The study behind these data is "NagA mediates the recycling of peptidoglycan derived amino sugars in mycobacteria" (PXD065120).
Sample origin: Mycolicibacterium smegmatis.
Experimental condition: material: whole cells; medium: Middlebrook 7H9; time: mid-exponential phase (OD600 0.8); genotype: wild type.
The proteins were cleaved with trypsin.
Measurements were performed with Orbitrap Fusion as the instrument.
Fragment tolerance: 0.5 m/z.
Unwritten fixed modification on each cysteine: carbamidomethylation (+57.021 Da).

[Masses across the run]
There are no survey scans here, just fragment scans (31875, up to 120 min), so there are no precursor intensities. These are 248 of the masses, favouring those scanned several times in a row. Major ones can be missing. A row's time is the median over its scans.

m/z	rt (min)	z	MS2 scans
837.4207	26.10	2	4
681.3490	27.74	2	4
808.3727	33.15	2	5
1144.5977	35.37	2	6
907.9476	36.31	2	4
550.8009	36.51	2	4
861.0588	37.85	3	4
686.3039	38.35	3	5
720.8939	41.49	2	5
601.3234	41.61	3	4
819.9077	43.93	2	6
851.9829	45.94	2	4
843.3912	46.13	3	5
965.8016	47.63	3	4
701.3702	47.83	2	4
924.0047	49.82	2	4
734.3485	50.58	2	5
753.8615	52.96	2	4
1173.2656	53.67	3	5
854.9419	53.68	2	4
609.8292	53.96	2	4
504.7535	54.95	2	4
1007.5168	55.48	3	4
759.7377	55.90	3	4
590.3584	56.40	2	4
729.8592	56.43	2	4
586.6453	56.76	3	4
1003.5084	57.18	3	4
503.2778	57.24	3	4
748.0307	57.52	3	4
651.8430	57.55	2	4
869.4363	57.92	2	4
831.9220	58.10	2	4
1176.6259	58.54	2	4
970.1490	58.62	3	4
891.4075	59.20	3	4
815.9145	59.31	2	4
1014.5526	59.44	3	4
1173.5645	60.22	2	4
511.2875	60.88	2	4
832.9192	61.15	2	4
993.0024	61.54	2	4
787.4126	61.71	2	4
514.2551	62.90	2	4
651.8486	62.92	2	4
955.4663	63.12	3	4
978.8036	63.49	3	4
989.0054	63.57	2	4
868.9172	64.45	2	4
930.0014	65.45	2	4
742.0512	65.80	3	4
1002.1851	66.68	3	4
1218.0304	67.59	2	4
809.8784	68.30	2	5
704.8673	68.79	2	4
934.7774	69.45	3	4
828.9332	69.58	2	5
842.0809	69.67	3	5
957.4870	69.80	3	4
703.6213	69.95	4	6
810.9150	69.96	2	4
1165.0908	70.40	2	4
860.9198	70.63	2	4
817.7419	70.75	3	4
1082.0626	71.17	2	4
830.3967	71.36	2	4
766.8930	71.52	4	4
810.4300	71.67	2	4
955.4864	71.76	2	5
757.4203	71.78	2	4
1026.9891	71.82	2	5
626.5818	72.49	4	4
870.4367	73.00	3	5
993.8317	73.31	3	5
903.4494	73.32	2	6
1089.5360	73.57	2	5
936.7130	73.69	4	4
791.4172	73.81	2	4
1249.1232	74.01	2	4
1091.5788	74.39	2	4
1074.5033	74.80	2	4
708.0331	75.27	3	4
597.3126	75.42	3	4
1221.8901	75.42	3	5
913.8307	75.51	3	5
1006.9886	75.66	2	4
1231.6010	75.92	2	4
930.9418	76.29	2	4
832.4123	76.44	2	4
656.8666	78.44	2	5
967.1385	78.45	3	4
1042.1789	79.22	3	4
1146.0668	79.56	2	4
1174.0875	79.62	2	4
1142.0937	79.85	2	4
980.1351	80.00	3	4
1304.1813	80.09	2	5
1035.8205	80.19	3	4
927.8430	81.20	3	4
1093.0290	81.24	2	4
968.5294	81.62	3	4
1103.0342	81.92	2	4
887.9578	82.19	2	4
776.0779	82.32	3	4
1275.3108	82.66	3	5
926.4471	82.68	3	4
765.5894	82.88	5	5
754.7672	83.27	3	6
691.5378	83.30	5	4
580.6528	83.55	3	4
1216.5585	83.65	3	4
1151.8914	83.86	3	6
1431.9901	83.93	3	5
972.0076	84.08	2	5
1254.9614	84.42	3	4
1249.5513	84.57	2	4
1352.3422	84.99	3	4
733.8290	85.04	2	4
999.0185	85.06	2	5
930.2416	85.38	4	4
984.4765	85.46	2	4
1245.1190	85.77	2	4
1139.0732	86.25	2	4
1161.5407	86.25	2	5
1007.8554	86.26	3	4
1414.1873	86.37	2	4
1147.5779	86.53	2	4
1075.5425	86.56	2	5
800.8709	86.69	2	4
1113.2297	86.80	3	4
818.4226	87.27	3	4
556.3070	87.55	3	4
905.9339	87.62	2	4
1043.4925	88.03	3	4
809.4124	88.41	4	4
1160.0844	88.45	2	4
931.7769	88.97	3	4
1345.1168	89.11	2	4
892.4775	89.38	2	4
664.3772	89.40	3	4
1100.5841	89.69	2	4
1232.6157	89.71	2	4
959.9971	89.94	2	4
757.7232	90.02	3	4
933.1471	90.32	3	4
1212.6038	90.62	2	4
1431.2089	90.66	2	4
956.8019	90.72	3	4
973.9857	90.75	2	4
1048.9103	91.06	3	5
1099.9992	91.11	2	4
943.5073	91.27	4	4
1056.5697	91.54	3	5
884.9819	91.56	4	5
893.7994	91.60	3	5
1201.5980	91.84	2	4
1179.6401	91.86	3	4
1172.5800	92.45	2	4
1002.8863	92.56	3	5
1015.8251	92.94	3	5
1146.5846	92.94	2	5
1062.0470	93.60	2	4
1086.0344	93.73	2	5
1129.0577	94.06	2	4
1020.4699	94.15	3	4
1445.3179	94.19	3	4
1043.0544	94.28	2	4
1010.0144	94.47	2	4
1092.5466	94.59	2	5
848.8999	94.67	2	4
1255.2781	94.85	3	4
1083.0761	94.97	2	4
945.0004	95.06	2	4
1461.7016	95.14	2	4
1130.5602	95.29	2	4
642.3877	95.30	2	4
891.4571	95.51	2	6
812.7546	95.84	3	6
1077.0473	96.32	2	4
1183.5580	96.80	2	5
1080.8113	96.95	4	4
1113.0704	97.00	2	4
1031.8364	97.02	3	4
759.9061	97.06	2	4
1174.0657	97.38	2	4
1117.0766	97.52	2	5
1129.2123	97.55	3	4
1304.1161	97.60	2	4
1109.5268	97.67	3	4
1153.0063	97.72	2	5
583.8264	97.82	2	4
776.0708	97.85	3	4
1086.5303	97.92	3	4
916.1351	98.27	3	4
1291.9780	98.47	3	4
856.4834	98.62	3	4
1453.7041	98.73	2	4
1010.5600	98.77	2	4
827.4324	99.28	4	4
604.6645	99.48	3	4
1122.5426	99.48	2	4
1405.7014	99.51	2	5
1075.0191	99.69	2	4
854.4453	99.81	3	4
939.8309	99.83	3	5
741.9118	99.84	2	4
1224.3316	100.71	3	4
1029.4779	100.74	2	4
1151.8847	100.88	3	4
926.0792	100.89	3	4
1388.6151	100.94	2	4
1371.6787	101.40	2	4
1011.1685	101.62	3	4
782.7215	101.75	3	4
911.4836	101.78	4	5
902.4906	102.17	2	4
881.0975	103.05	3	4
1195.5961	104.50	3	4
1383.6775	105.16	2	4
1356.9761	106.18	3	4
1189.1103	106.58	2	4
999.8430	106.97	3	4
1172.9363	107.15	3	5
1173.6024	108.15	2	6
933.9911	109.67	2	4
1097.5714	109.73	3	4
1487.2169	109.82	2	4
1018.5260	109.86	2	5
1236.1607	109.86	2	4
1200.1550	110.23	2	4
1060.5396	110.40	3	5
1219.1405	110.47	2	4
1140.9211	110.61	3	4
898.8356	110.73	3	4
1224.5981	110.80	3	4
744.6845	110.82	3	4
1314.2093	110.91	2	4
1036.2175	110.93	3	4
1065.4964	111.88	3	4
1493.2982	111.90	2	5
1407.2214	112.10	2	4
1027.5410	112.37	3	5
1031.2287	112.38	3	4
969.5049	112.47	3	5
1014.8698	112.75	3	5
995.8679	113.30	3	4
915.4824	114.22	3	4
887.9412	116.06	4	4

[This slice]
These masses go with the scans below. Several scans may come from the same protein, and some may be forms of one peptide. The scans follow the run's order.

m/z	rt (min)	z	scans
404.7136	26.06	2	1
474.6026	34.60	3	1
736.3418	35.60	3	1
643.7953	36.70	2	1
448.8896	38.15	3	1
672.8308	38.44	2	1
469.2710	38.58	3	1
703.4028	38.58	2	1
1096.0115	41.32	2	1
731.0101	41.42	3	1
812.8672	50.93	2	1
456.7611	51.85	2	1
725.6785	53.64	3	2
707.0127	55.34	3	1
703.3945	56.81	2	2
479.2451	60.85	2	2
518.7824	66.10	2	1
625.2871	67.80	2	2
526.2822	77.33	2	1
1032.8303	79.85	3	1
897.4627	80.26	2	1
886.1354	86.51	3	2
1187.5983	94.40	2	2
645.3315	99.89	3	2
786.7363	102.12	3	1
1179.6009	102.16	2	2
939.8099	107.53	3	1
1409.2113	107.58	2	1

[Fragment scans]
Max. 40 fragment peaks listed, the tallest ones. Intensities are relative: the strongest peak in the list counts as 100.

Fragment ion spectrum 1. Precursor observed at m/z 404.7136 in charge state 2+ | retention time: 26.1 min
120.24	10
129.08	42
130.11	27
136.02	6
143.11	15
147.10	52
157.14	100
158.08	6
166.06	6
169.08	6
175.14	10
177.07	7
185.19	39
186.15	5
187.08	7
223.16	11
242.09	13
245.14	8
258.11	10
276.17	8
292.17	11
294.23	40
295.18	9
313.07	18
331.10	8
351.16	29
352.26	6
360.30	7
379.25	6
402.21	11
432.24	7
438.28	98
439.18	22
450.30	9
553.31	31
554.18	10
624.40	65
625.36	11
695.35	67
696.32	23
Proposed sequence: LAADSGFK
Certainty: near certain
Marked peaks: 120.24: immonium F; 129.08: y1-H2O; 147.10: y1; 157.14: a2; 185.19: b2; 276.17: y2-H2O; 294.23: y2; 351.16: y3; 352.26: y3 isotope; 438.28: y4; 439.18: y4 isotope; 553.31: y5; 554.18: y5 isotope; 624.40: y6; 625.36: y6 isotope; 695.35: y7; 696.32: y7 isotope

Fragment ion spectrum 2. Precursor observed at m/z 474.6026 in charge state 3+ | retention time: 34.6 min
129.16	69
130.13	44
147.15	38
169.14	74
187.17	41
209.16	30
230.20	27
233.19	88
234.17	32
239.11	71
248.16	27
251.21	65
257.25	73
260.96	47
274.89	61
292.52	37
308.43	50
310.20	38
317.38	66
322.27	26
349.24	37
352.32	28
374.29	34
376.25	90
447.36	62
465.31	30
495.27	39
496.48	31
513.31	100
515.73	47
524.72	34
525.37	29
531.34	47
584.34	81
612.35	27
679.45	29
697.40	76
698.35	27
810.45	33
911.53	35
Proposed sequence: M[Oxidation]LLHTILAHTQK
Certainty: near certain
Marked peaks: 129.16: y1-H2O; 147.15: y1; 233.19: a2; 257.25: y4++ or y2-H2O; 349.24: y6++; 374.29: b3; 376.25: y3; 513.31: y4; 524.72: y9++; 584.34: y5; 612.35: b5; 679.45: y6-H2O; 697.40: y6; 698.35: y6 isotope; 810.45: y7; 911.53: y8

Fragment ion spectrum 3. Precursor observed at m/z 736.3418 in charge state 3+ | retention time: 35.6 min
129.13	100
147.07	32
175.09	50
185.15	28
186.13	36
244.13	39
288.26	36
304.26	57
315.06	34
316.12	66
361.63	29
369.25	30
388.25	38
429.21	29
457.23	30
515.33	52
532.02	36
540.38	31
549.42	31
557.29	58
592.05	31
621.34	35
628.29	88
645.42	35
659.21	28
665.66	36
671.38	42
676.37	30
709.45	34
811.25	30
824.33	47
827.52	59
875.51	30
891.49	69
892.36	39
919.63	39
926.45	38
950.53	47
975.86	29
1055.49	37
Proposed sequence: KDEAIAM[Oxidation]QGQEVYDRYM[Oxidation]K
Certainty: very likely
Marked peaks: 129.13: y1-H2O; 147.07: y1; 244.13: b2; 388.25: b7++; 457.23: y3; 557.29: b5; 628.29: b6; 659.21: b12++; 875.51: a8; 891.49: y6; 892.36: y6 isotope

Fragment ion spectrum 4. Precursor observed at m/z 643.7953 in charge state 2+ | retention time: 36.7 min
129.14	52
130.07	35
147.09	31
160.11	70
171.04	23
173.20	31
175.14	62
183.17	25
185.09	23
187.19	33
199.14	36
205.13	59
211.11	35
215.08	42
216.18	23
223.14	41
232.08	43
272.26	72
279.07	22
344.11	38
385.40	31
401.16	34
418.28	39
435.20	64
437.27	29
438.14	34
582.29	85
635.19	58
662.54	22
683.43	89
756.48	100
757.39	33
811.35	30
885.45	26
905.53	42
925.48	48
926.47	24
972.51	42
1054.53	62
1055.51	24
Proposed sequence: MTENQTFYPR
Certainty: near certain
Marked peaks: 175.14: y1; 205.13: a2; 215.08: b2-H2O; 272.26: y2; 344.11: b3-H2O; 435.20: y3; 582.29: y4; 635.19: p-H2O++; 683.43: y5; 811.35: y6; 925.48: y7; 926.47: y7 isotope; 1054.53: y8; 1055.51: y8 isotope

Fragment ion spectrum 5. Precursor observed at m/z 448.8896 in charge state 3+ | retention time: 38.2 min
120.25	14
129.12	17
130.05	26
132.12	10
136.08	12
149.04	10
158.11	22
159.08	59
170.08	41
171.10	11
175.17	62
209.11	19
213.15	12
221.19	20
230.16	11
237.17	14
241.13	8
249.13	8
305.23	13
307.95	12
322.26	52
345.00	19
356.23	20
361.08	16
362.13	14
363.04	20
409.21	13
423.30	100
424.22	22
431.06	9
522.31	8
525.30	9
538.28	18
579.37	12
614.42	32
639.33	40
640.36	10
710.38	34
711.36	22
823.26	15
Proposed sequence: LAHVDDDGVTFR
Certainty: very likely
Marked peaks: 120.25: immonium F; 158.11: y1-NH3; 175.17: y1; 305.23: y2-NH3 or b3-NH3; 322.26: y2 or b3; 423.30: y3; 424.22: y3 isotope; 522.31: y4; 579.37: y5

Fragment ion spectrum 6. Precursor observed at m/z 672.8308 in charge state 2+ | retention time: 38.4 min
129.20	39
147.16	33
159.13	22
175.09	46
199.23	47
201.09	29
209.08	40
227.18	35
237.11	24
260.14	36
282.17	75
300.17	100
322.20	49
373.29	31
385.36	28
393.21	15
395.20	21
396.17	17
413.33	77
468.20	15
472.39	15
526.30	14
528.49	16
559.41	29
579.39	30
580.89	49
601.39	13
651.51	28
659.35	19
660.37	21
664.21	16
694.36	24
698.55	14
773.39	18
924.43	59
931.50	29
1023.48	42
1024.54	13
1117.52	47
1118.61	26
Proposed sequence: LAHVDDDGVTFR
Certainty: near certain
Marked peaks: 175.09: y1; 322.20: y2 or b3; 393.21: a4; 579.39: y5; 580.89: y10++; 694.36: y6; 924.43: y8; 1023.48: y9; 1024.54: y9 isotope

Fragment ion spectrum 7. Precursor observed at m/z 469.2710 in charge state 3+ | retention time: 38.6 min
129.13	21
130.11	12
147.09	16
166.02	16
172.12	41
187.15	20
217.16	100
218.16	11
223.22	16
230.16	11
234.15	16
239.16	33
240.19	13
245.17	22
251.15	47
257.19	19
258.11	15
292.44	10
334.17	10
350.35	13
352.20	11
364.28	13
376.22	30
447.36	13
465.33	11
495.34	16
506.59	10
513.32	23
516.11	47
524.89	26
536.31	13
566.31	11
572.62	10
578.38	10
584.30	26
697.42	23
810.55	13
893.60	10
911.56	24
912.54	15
Against scan 2, the neutral mass is about 15.99 Da lighter. Recurring here: scan 2's y1, y3, y4, y5, y6, y7, y8 and y9++.
Proposed sequence: MLLHTILAHTQK
Certainty: near certain
Marked peaks: 129.13: y1-H2O; 147.09: y1; 217.16: a2; 245.17: b2; 257.19: y2-H2O or y4++; 350.35: y9+++; 376.22: y3; 447.36: b8++ or y8-H2O++; 495.34: b4; 513.32: y4; 516.11: b9++; 524.89: y9++; 566.31: b10++ or y5-H2O; 578.38: b5-H2O; 584.30: y5; 697.42: y6; 810.55: y7; 893.60: b8; 911.56: y8; 912.54: y8 isotope

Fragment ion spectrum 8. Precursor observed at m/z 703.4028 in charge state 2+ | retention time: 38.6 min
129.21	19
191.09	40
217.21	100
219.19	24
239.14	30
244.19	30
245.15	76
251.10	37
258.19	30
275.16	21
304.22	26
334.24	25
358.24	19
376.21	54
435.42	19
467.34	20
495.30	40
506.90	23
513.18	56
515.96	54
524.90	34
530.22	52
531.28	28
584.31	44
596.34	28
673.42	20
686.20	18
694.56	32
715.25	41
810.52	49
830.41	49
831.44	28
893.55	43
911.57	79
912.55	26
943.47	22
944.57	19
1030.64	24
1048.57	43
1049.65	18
Same neutral mass as scan 7, at another charge and at about the same time. The peaks in common include scan 7's b4, b8, y3, y4, y5, y7, y8 and y9++.
Proposed sequence: MLLHTILAHTQK
Certainty: near certain
Marked peaks: 129.21: y1-H2O; 217.21: a2; 245.15: b2; 258.19: y2-NH3; 275.16: y2; 358.24: b3; 376.21: y3; 467.34: a4; 495.30: b4; 513.18: y4; 515.96: b9++ or y9-H2O++; 524.90: y9++; 584.31: y5; 596.34: b5; 694.56: p-H2O++; 810.52: y7; 893.55: b8; 911.57: y8; 912.55: y8 isotope; 1030.64: b9; 1048.57: y9; 1049.65: y9 isotope

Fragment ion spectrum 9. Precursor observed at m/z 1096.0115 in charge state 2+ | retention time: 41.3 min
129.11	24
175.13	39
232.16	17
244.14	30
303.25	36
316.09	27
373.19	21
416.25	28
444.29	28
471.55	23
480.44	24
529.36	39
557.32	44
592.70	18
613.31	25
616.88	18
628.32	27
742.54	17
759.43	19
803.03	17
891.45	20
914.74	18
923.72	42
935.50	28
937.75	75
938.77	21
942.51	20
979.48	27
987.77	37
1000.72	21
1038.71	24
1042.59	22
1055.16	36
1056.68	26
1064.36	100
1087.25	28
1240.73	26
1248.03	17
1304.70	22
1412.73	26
Against scan 3, this peptide measures about 16.00 Da lighter. Recurring here: scan 3's b2, b5, b6 and y6.
Proposed sequence: KDEAIAMQGQEVYDRYM[Oxidation]K
Certainty: near certain
Marked peaks: 129.11: y1-H2O; 244.14: b2; 373.19: b3; 416.25: a4; 444.29: b4; 529.36: a5; 557.32: b5; 613.31: y4; 628.32: b6; 759.43: b7; 891.45: y6; 1087.25: p-H2O++; 1304.70: y10

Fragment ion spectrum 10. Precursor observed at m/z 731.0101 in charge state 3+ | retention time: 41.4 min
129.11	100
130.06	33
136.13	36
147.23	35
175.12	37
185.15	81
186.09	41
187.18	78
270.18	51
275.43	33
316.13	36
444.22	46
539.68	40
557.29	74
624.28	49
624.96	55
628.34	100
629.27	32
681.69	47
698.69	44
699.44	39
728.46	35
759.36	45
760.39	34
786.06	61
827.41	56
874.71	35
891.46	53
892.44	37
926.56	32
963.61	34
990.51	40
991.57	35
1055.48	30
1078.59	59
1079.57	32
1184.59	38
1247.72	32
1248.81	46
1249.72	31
The same neutral mass as scan 9, at another charge and at about the same time. Shared peaks include that scan's b4, b5, b6, b7 and y6.
Proposed sequence: KDEAIAMQGQEVYDRYM[Oxidation]K
Certainty: near certain
Marked peaks: 129.11: y1-H2O; 136.13: immonium Y; 147.23: y1; 187.18: b3++; 444.22: b4; 557.29: b5; 624.28: y9++; 628.34: b6; 629.27: b6 isotope; 728.46: y5; 759.36: b7; 874.71: y14++; 891.46: y6; 892.44: y6 isotope; 990.51: y7; 1247.72: y9

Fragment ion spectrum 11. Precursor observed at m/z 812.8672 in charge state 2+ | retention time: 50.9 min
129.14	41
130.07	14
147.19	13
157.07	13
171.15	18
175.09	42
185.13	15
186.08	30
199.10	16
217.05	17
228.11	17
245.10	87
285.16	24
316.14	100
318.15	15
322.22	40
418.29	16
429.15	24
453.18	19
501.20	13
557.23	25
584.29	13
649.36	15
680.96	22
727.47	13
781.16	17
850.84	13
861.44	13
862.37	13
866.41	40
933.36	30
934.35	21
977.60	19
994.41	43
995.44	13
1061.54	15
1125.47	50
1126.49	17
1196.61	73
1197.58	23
Proposed sequence: DEAIAMQGQEVYDR
Certainty: near certain
Marked peaks: 157.07: y1-H2O; 175.09: y1; 217.05: a2; 245.10: b2; 316.14: b3; 429.15: b4; 453.18: y3; 866.41: y7; 994.41: y8; 995.44: y8 isotope; 1125.47: y9; 1126.49: y9 isotope; 1196.61: y10; 1197.58: y10 isotope

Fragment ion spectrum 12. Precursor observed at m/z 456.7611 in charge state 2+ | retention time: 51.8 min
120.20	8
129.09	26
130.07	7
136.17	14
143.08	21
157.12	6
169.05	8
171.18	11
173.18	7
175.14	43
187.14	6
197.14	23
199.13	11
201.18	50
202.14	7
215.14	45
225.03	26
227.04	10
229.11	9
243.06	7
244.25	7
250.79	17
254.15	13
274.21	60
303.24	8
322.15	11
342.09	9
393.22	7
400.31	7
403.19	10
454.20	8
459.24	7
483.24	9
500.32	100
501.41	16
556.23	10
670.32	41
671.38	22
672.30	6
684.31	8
Proposed sequence: ELGLPEVR
Certainty: near certain
Marked peaks: 157.12: y1-H2O; 175.14: y1; 215.14: a2; 243.06: b2; 250.79: y4++; 274.21: y2; 403.19: y3; 483.24: y4-NH3; 500.32: y4; 501.41: y4 isotope; 670.32: y6; 671.38: y6 isotope

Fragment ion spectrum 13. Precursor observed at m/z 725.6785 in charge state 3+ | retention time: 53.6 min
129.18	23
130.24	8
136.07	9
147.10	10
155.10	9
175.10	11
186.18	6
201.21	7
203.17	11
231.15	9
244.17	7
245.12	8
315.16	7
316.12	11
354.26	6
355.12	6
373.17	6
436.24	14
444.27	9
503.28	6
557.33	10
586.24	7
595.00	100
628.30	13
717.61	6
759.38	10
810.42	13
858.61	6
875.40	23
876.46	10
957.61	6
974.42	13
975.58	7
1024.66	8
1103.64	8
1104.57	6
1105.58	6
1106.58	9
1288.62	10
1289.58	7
Compared with scan 9, this peptide measures about 15.99 Da lighter. Recurring here: that scan's b2, b3, b4, b5, b6 and b7. Moved by the same mass: that scan's y6 to 875.40, y10 to 1288.62.
Proposed sequence: KDEAIAMQGQEVYDRYMK
Certainty: near certain
Marked peaks: 129.18: y1-H2O; 136.07: immonium Y; 147.10: y1; 244.17: b2; 315.16: b6++; 355.12: b3-H2O; 373.17: b3; 444.27: b4; 557.33: b5; 628.30: b6; 759.38: b7; 875.40: y6; 876.46: y6 isotope; 974.42: y7; 975.58: y7 isotope; 1103.64: y8; 1104.57: y8 isotope; 1288.62: y10; 1289.58: y10 isotope

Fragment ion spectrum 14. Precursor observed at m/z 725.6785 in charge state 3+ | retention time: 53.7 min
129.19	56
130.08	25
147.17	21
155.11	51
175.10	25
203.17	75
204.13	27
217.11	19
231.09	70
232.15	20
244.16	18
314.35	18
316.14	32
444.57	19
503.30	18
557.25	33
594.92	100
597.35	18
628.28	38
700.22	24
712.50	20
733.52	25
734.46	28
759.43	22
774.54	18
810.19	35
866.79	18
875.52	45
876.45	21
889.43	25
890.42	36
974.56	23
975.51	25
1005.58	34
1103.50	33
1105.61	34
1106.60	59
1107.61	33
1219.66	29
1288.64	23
The same precursor as scan 13 and at about the same time. Shared peaks include that scan's b5, b6, b7, y1, y6, y7, y8 and y10.
Proposed sequence: KDEAIAMQGQEVYDRYMK
Certainty: near certain
Marked peaks: 129.19: y1-H2O; 147.17: y1; 244.16: b2; 444.57: b8++; 557.25: b5; 597.35: y4; 628.28: b6; 712.50: y5; 759.43: b7; 774.54: y12++; 810.19: y13++; 866.79: y14++; 875.52: y6; 876.45: y6 isotope; 974.56: y7; 1103.50: y8; 1288.64: y10

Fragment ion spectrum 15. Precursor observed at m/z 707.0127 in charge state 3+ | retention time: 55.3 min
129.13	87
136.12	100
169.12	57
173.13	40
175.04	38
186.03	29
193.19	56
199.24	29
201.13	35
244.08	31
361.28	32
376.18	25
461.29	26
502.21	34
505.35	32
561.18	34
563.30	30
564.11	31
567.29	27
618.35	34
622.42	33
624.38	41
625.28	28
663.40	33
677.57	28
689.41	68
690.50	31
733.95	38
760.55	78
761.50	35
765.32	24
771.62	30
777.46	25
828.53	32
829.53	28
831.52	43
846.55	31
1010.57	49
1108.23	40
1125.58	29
Proposed sequence: IGREPAPMSADYAAALENSR
Certainty: near certain
Marked peaks: 136.12: immonium Y; 175.04: y1; 361.28: b7++; 376.18: y3; 461.29: b9-H2O++; 505.35: y4; 563.30: b11++; 618.35: y5; 624.38: b6; 689.41: y6; 690.50: y6 isotope; 760.55: y7; 761.50: y7 isotope; 831.52: y8; 1010.57: b10; 1125.58: b11

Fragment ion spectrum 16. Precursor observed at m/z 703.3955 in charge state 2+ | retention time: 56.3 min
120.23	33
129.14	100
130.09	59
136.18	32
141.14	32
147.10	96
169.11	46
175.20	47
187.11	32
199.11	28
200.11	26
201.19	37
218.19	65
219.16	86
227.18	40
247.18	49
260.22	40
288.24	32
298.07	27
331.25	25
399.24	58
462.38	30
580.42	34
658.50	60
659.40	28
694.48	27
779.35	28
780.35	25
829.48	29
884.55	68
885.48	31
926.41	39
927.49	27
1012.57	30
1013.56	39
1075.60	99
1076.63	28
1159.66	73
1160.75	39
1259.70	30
Proposed sequence: VFFGERPLEIAK
Certainty: near certain
Marked peaks: 120.23: immonium F; 129.14: y1-H2O; 147.10: y1; 218.19: y2; 219.16: a2; 247.18: b2; 331.25: y3; 580.42: y10++ or b5; 694.48: p-H2O++; 1012.57: y9; 1075.60: b9; 1076.63: b9 isotope; 1159.66: y10; 1160.75: y10 isotope; 1259.70: b11

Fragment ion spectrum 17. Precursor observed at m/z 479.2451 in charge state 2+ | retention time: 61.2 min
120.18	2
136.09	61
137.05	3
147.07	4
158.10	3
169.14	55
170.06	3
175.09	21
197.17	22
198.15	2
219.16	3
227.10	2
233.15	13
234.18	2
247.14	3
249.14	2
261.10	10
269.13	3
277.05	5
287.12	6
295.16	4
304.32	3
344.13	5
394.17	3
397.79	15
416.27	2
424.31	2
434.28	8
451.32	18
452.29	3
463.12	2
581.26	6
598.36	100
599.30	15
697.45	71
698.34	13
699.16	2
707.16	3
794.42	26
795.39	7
Proposed sequence: YPVFFER
Certainty: near certain
Marked peaks: 120.18: immonium F; 158.10: y1-NH3; 175.09: y1; 233.15: a2; 261.10: b2; 287.12: y2-NH3; 304.32: y2; 397.79: y6++; 434.28: y3-NH3; 451.32: y3; 452.29: y3 isotope; 581.26: y4-NH3; 598.36: y4; 599.30: y4 isotope; 697.45: y5; 698.34: y5 isotope; 794.42: y6; 795.39: y6 isotope

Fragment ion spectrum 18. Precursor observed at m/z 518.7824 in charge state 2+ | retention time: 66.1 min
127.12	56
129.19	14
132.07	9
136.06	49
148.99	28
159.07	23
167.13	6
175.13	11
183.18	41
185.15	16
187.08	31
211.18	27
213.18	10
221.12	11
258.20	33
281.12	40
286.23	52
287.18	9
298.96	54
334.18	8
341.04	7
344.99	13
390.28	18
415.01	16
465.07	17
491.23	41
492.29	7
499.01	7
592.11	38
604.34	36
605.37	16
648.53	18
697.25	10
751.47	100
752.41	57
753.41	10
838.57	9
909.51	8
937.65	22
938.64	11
Proposed sequence: VWFITGASR
Certainty: near certain
Marked peaks: 159.07: immonium W; 175.13: y1; 258.20: a2; 286.23: b2; 390.28: y4; 491.23: y5; 492.29: y5 isotope; 604.34: y6; 605.37: y6 isotope; 751.47: y7; 752.41: y7 isotope; 937.65: y8; 938.64: y8 isotope

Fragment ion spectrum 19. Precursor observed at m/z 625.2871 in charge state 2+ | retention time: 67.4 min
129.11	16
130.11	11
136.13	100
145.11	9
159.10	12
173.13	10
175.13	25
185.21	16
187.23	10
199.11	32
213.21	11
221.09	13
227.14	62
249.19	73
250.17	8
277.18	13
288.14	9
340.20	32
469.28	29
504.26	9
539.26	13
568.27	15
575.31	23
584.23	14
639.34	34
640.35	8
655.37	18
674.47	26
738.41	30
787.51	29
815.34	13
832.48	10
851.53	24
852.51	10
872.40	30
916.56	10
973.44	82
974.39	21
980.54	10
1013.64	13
Proposed sequence: YLTGCADFFR
Certainty: near certain
Marked peaks: 175.13: y1; 249.19: a2; 277.18: b2; 469.28: y3; 584.23: y4; 655.37: y5; 815.34: y6; 872.40: y7; 973.44: y8; 974.39: y8 isotope

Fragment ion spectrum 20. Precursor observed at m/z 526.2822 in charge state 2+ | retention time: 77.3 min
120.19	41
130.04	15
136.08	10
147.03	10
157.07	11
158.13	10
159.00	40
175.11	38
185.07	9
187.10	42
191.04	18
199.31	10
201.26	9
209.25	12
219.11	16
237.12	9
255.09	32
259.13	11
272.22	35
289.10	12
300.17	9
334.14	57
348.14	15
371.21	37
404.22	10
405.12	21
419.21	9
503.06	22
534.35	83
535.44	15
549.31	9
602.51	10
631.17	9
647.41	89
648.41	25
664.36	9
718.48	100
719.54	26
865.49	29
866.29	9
Proposed sequence: DAFALYVPR
Certainty: near certain
Marked peaks: 120.19: immonium F; 136.08: immonium Y; 157.07: y1-H2O; 159.00: a2; 175.11: y1; 187.10: b2; 272.22: y2; 334.14: b3; 371.21: y3; 405.12: b4; 534.35: y4; 535.44: y4 isotope; 647.41: y5; 648.41: y5 isotope; 718.48: y6; 719.54: y6 isotope; 865.49: y7; 866.29: y7 isotope

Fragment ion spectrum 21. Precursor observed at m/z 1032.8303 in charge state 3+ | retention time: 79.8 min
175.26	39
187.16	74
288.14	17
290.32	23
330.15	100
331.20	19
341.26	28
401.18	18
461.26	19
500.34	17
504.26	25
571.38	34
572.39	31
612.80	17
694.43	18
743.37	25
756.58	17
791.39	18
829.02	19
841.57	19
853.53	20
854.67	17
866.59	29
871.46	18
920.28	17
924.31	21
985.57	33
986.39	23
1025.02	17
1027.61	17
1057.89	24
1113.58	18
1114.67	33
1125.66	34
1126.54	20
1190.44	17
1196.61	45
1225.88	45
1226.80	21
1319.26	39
Compared with scan 11, this peptide measures about 1471.75 Da heavier. Shared peaks include that scan's y1, y7, y9 and y10.
Proposed sequence: TLDMWAANLEAKKDEAIAMQGQEVYDR
Certainty: very likely
Marked peaks: 175.26: y1; 187.16: a2; 290.32: y2; 330.15: b3; 341.26: y5++; 461.26: b4; 791.39: y6-H2O; 866.59: y7; 1125.66: y9; 1126.54: y9 isotope; 1190.44: y21++; 1196.61: y10; 1225.88: y22++

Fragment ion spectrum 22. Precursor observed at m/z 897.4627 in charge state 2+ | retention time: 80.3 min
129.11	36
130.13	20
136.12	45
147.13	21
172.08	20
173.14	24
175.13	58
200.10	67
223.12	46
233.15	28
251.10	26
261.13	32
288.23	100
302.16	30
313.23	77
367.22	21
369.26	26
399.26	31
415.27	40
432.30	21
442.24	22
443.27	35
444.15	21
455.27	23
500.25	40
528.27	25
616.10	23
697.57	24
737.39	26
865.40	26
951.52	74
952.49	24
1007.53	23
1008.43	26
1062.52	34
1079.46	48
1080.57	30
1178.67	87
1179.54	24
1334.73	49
Proposed sequence: QALFGVVQGAQYEDLR
Certainty: near certain
Marked peaks: 136.12: immonium Y; 172.08: a2; 175.13: y1; 200.10: b2; 288.23: y2; 313.23: b3; 432.30: a4; 442.24: b4-H2O; 443.27: b4-NH3; 500.25: b5-NH3; 697.57: b7-H2O; 951.52: y8; 952.49: y8 isotope; 1062.52: y9-NH3; 1079.46: y9; 1080.57: y9 isotope; 1178.67: y10; 1179.54: y10 isotope; 1334.73: y12

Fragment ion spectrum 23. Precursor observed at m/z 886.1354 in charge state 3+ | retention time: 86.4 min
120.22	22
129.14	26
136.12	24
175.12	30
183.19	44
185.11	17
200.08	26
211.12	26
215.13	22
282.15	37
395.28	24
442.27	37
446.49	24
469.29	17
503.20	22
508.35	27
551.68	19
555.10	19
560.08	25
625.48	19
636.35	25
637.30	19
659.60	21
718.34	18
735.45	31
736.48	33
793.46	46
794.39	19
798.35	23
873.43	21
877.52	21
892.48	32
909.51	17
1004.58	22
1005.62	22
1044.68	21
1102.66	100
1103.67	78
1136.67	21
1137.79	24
Proposed sequence: SGHIIQVSSIGGISAFPLVGMYHASK
Certainty: near certain
Marked peaks: 120.22: immonium F; 129.14: y1-H2O; 136.12: immonium Y; 282.15: b3; 395.28: b4; 442.27: y4; 508.35: b5; 625.48: b13++ or y11++; 636.35: b6; 718.34: y6-H2O or b7-NH3; 735.45: b7; 736.48: y6; 793.46: y7; 794.39: y7 isotope; 892.48: y8; 909.51: b9; 1004.58: b10-H2O; 1102.66: y10; 1103.67: y10 isotope; 1136.67: b12

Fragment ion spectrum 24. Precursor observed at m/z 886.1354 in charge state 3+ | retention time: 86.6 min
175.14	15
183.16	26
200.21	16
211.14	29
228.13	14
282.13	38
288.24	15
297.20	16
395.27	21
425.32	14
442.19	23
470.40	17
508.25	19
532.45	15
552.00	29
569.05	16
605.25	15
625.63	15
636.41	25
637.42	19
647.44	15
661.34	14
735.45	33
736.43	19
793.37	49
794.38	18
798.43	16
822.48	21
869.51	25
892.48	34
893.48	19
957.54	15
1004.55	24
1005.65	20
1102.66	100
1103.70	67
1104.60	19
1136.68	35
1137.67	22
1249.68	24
Same precursor as scan 23 and at about the same time. The peaks in common include scan 23's b6, b7, b12, y4, y6, y7, y8 and y10.
Proposed sequence: SGHIIQVSSIGGISAFPLVGMYHASK
Certainty: near certain
Marked peaks: 282.13: b3; 288.24: y3-NH3; 395.27: b4; 425.32: y4-NH3; 442.19: y4; 508.25: b5; 552.00: y10++; 569.05: b12++; 605.25: y5; 625.63: b13++ or y11++; 636.41: b6; 735.45: b7; 736.43: y6; 793.37: y7; 794.38: y7 isotope; 822.48: b8; 892.48: y8; 893.48: y8 isotope; 1004.55: b10-H2O; 1102.66: y10; 1103.70: y10 isotope; 1136.68: b12; 1137.67: b12 isotope; 1249.68: y11 or b13

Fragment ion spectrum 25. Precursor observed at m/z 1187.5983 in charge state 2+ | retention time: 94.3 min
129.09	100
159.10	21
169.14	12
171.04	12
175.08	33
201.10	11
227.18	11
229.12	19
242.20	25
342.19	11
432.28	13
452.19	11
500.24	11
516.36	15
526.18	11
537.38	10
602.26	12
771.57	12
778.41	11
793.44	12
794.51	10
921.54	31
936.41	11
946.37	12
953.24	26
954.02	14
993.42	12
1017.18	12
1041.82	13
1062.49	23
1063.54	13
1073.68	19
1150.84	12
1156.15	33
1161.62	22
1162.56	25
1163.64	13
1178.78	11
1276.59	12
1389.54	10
Proposed sequence: LDLKPGM[Oxidation]TLLDVGCGWGGALER
Certainty: near certain
Marked peaks: 159.10: immonium W; 175.08: y1; 201.10: a2; 229.12: b2; 342.19: b3; 452.19: b4-H2O; 602.26: y6; 793.44: y15-H2O++; 953.24: y18++; 1017.18: y19++; 1062.49: y10; 1063.54: y10 isotope; 1073.68: y20++; 1161.62: y11; 1178.78: p-H2O++; 1276.59: y12; 1389.54: y13

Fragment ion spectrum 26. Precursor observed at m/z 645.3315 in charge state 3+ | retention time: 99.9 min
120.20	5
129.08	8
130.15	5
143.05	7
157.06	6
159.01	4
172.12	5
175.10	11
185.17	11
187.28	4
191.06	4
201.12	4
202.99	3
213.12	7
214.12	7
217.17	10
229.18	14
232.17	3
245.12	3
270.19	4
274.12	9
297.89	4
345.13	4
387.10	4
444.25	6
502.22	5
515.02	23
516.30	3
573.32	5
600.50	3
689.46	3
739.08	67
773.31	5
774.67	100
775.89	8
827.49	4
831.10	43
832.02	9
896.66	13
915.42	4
Proposed sequence: AAMLAGEFDALRDEVLGR
Certainty: near certain
Marked peaks: 120.20: immonium F; 143.05: b2; 157.06: y1-H2O; 175.10: y1; 232.17: y2; 274.12: b3; 345.13: y3; 387.10: b4; 444.25: y4; 515.02: y9++; 573.32: y5; 739.08: y13++; 773.31: b8-H2O; 774.67: y14++; 827.49: y7-NH3; 831.10: y15++; 896.66: y16++

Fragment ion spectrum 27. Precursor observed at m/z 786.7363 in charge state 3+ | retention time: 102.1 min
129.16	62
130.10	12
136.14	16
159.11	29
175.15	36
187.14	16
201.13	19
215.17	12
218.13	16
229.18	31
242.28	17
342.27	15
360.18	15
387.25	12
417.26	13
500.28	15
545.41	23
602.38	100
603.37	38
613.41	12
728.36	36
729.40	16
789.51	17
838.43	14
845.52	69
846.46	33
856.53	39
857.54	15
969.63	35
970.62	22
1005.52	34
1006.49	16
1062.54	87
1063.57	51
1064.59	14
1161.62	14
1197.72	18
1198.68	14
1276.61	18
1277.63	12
Against scan 25, this peptide measures about 15.99 Da lighter. The peaks in common include that scan's b2, b3, y1, y6, y10, y11 and y12.
Proposed sequence: LDLKPGMTLLDVGCGWGGALER
Certainty: near certain
Marked peaks: 159.11: immonium W; 175.15: y1; 201.13: a2; 229.18: b2; 342.27: b3; 417.26: y3; 545.41: y5; 602.38: y6; 603.37: y6 isotope; 838.43: b8-H2O; 845.52: y8; 846.46: y8 isotope; 856.53: b8; 857.54: b8 isotope; 969.63: b9; 970.62: b9 isotope; 1005.52: y9; 1006.49: y9 isotope; 1062.54: y10; 1063.57: y10 isotope; 1161.62: y11; 1197.72: b11; 1198.68: b11 isotope; 1276.61: y12; 1277.63: y12 isotope

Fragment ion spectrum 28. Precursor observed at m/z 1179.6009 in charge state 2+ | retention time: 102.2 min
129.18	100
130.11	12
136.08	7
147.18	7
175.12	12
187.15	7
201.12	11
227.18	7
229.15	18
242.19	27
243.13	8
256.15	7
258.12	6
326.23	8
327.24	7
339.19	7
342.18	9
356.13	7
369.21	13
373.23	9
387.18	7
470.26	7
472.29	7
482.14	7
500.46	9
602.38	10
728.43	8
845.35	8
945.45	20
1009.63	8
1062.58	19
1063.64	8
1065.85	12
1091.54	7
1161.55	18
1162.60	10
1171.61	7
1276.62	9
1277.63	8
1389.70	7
Same neutral mass as scan 27, at another charge and at about the same time. Shared peaks include that scan's b2, b3, y1, y6, y8, y10, y11 and y12.
Proposed sequence: LDLKPGMTLLDVGCGWGGALER
Certainty: very likely
Marked peaks: 175.12: y1; 201.12: a2; 229.15: b2; 342.18: b3; 602.38: y6; 845.35: y8; 945.45: y18++; 1062.58: y10; 1063.64: y10 isotope; 1065.85: y20++; 1161.55: y11; 1162.60: y11 isotope; 1276.62: y12; 1277.63: y12 isotope; 1389.70: y13

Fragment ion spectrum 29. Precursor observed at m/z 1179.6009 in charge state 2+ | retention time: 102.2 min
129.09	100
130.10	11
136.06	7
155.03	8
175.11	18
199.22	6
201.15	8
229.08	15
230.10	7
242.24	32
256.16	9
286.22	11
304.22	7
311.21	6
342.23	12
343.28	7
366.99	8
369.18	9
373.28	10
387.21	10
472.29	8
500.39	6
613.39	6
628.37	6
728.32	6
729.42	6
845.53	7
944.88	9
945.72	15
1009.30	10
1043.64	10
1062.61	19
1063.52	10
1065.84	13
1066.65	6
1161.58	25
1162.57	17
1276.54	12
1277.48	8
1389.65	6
The same precursor as scan 28 and at about the same time. Recurring here: that scan's b3, y1, y8, y10, y11, y12, y13 and y20++.
Proposed sequence: LDLKPGMTLLDVGCGWGGALER
Certainty: very likely
Marked peaks: 175.11: y1; 201.15: a2; 229.08: b2; 286.22: y2-H2O; 304.22: y2; 342.23: b3; 845.53: y8; 944.88: y18++; 1009.30: y19++; 1062.61: y10; 1063.52: y10 isotope; 1065.84: y20++; 1161.58: y11; 1162.57: y11 isotope; 1276.54: y12; 1277.48: y12 isotope; 1389.65: y13

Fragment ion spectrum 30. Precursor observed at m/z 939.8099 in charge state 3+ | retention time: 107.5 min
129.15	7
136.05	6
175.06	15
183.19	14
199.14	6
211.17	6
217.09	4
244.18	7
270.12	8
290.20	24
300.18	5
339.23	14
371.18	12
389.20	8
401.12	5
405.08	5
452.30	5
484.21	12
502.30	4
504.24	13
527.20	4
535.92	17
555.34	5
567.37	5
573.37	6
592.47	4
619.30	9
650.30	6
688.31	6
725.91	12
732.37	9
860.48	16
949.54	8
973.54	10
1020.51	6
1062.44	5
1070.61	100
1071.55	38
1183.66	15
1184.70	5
Proposed sequence: DTATLADLADKYGDALLPLQLDVDDR
Certainty: near certain
Marked peaks: 136.05: immonium Y; 175.06: y1; 199.14: b2-H2O; 217.09: b2; 270.12: b3-H2O; 290.20: y2; 371.18: b4-H2O; 389.20: b4; 405.08: y3; 484.21: b5-H2O; 502.30: b5; 504.24: y4; 535.92: y9++; 555.34: b6-H2O; 573.37: b6; 592.47: y10++; 619.30: y5; 688.31: b7; 725.91: b14++; 732.37: y6; 860.48: y7; 973.54: y8; 1070.61: y9; 1071.55: y9 isotope; 1183.66: y10; 1184.70: y10 isotope

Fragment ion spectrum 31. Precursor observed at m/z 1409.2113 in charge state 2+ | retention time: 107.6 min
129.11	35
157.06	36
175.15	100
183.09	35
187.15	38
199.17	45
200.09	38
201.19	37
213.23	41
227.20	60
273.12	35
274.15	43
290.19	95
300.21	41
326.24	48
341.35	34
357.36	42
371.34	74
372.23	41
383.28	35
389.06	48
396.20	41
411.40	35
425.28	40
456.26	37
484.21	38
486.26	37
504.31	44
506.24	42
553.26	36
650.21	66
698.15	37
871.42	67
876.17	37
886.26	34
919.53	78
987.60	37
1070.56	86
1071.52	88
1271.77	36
The same neutral mass as scan 30, in a different charge state and at about the same time. Shared peaks include that scan's b4, y1, y2, y4 and y9.
Proposed sequence: DTATLADLADKYGDALLPLQLDVDDR
Certainty: toss-up
Marked peaks: 157.06: y1-H2O; 175.15: y1; 199.17: b2-H2O; 290.19: y2; 389.06: b4; 484.21: b5-H2O; 504.31: y4; 987.60: b10; 1070.56: y9

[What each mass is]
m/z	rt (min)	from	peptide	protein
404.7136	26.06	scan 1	LAADSGFK	Methoxy mycolic acid synthase 1 (A0QQX8)
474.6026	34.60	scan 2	M[Oxidation]LLHTILAHTQK	Methoxy mycolic acid synthase 1 (A0QQX8)
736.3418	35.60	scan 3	KDEAIAM[Oxidation]QGQEVYDRYM[Oxidation]K	Methoxy mycolic acid synthase 1 (A0QQX8)
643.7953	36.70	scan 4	MTENQTFYPR	Acetyltransferase (A0QNW6)
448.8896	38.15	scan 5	LAHVDDDGVTFR	tgt
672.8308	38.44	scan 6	LAHVDDDGVTFR	tgt
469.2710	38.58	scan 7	MLLHTILAHTQK	Methoxy mycolic acid synthase 1 (A0QQX8)
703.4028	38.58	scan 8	MLLHTILAHTQK	Methoxy mycolic acid synthase 1 (A0QQX8)
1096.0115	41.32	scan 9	KDEAIAMQGQEVYDRYM[Oxidation]K	Methoxy mycolic acid synthase 1 (A0QQX8)
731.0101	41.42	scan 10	KDEAIAMQGQEVYDRYM[Oxidation]K	Methoxy mycolic acid synthase 1 (A0QQX8)
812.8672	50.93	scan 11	DEAIAMQGQEVYDR	Methoxy mycolic acid synthase 1 (A0QQX8)
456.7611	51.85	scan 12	ELGLPEVR	Acetyltransferase (A0QNW6)
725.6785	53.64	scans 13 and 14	KDEAIAMQGQEVYDRYMK	Methoxy mycolic acid synthase 1 (A0QQX8)
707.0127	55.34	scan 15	IGREPAPMSADYAAALENSR	Acetyltransferase (A0QNW6)
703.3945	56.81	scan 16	VFFGERPLEIAK	Short chain dehydrogenase (A0QRH0)
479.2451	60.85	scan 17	YPVFFER	Methoxy mycolic acid synthase 1 (A0QQX8)
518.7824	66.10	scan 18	VWFITGASR	Short chain dehydrogenase (A0QRH0)
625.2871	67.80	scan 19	YLTGCADFFR	Methoxy mycolic acid synthase 1 (A0QQX8)
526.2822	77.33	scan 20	DAFALYVPR	Acetyltransferase (A0QNW6)
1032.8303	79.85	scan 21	TLDMWAANLEAKKDEAIAMQGQEVYDR	Methoxy mycolic acid synthase 1 (A0QQX8)
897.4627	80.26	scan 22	QALFGVVQGAQYEDLR	tgt
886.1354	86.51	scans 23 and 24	SGHIIQVSSIGGISAFPLVGMYHASK	Short chain dehydrogenase (A0QRH0)
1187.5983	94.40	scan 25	LDLKPGM[Oxidation]TLLDVGCGWGGALER	Methoxy mycolic acid synthase 1 (A0QQX8)
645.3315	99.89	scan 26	AAMLAGEFDALRDEVLGR	tgt
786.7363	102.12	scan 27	LDLKPGMTLLDVGCGWGGALER	Methoxy mycolic acid synthase 1 (A0QQX8)
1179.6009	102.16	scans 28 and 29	LDLKPGMTLLDVGCGWGGALER	Methoxy mycolic acid synthase 1 (A0QQX8)
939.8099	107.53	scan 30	DTATLADLADKYGDALLPLQLDVDDR	Short chain dehydrogenase (A0QRH0)
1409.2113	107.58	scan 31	DTATLADLADKYGDALLPLQLDVDDR (uncertain)	Short chain dehydrogenase (A0QRH0), if the peptide is right

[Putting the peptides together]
- Scans 1, 2, 3, 7, 8, 9, 10, 11, 13, 14, 17, 19, 21, 25, 27, 28 and 29: 8 peptides of Methoxy mycolic acid synthase 1 (MSMEG_0913, A0QQX8). These scans cover residues 63-84, 150-156, 167-178, 217-224 and 238-277 of its 290 residues.
- Scans 4, 12, 15 and 20: 4 peptides of Acetyltransferase (MSMEG_0187, A0QNW6). These scans cover residues 29-57, 110-117 and 124-133 of its 158 residues.
- Scans 5, 6, 22 and 26: 3 peptides of Queuine tRNA-ribosyltransferase (tgt, A0R5U3). These scans cover residues 131-142, 216-231 and 390-407 of its 414 residues.
- Scans 16, 18, 23, 24 and 30: 4 peptides of Short chain dehydrogenase (MSMEG_1114, A0QRH0). These scans cover residues 5-13, 36-61, 128-153 and 241-252 of its 274 residues. Scan 31 may belong here too.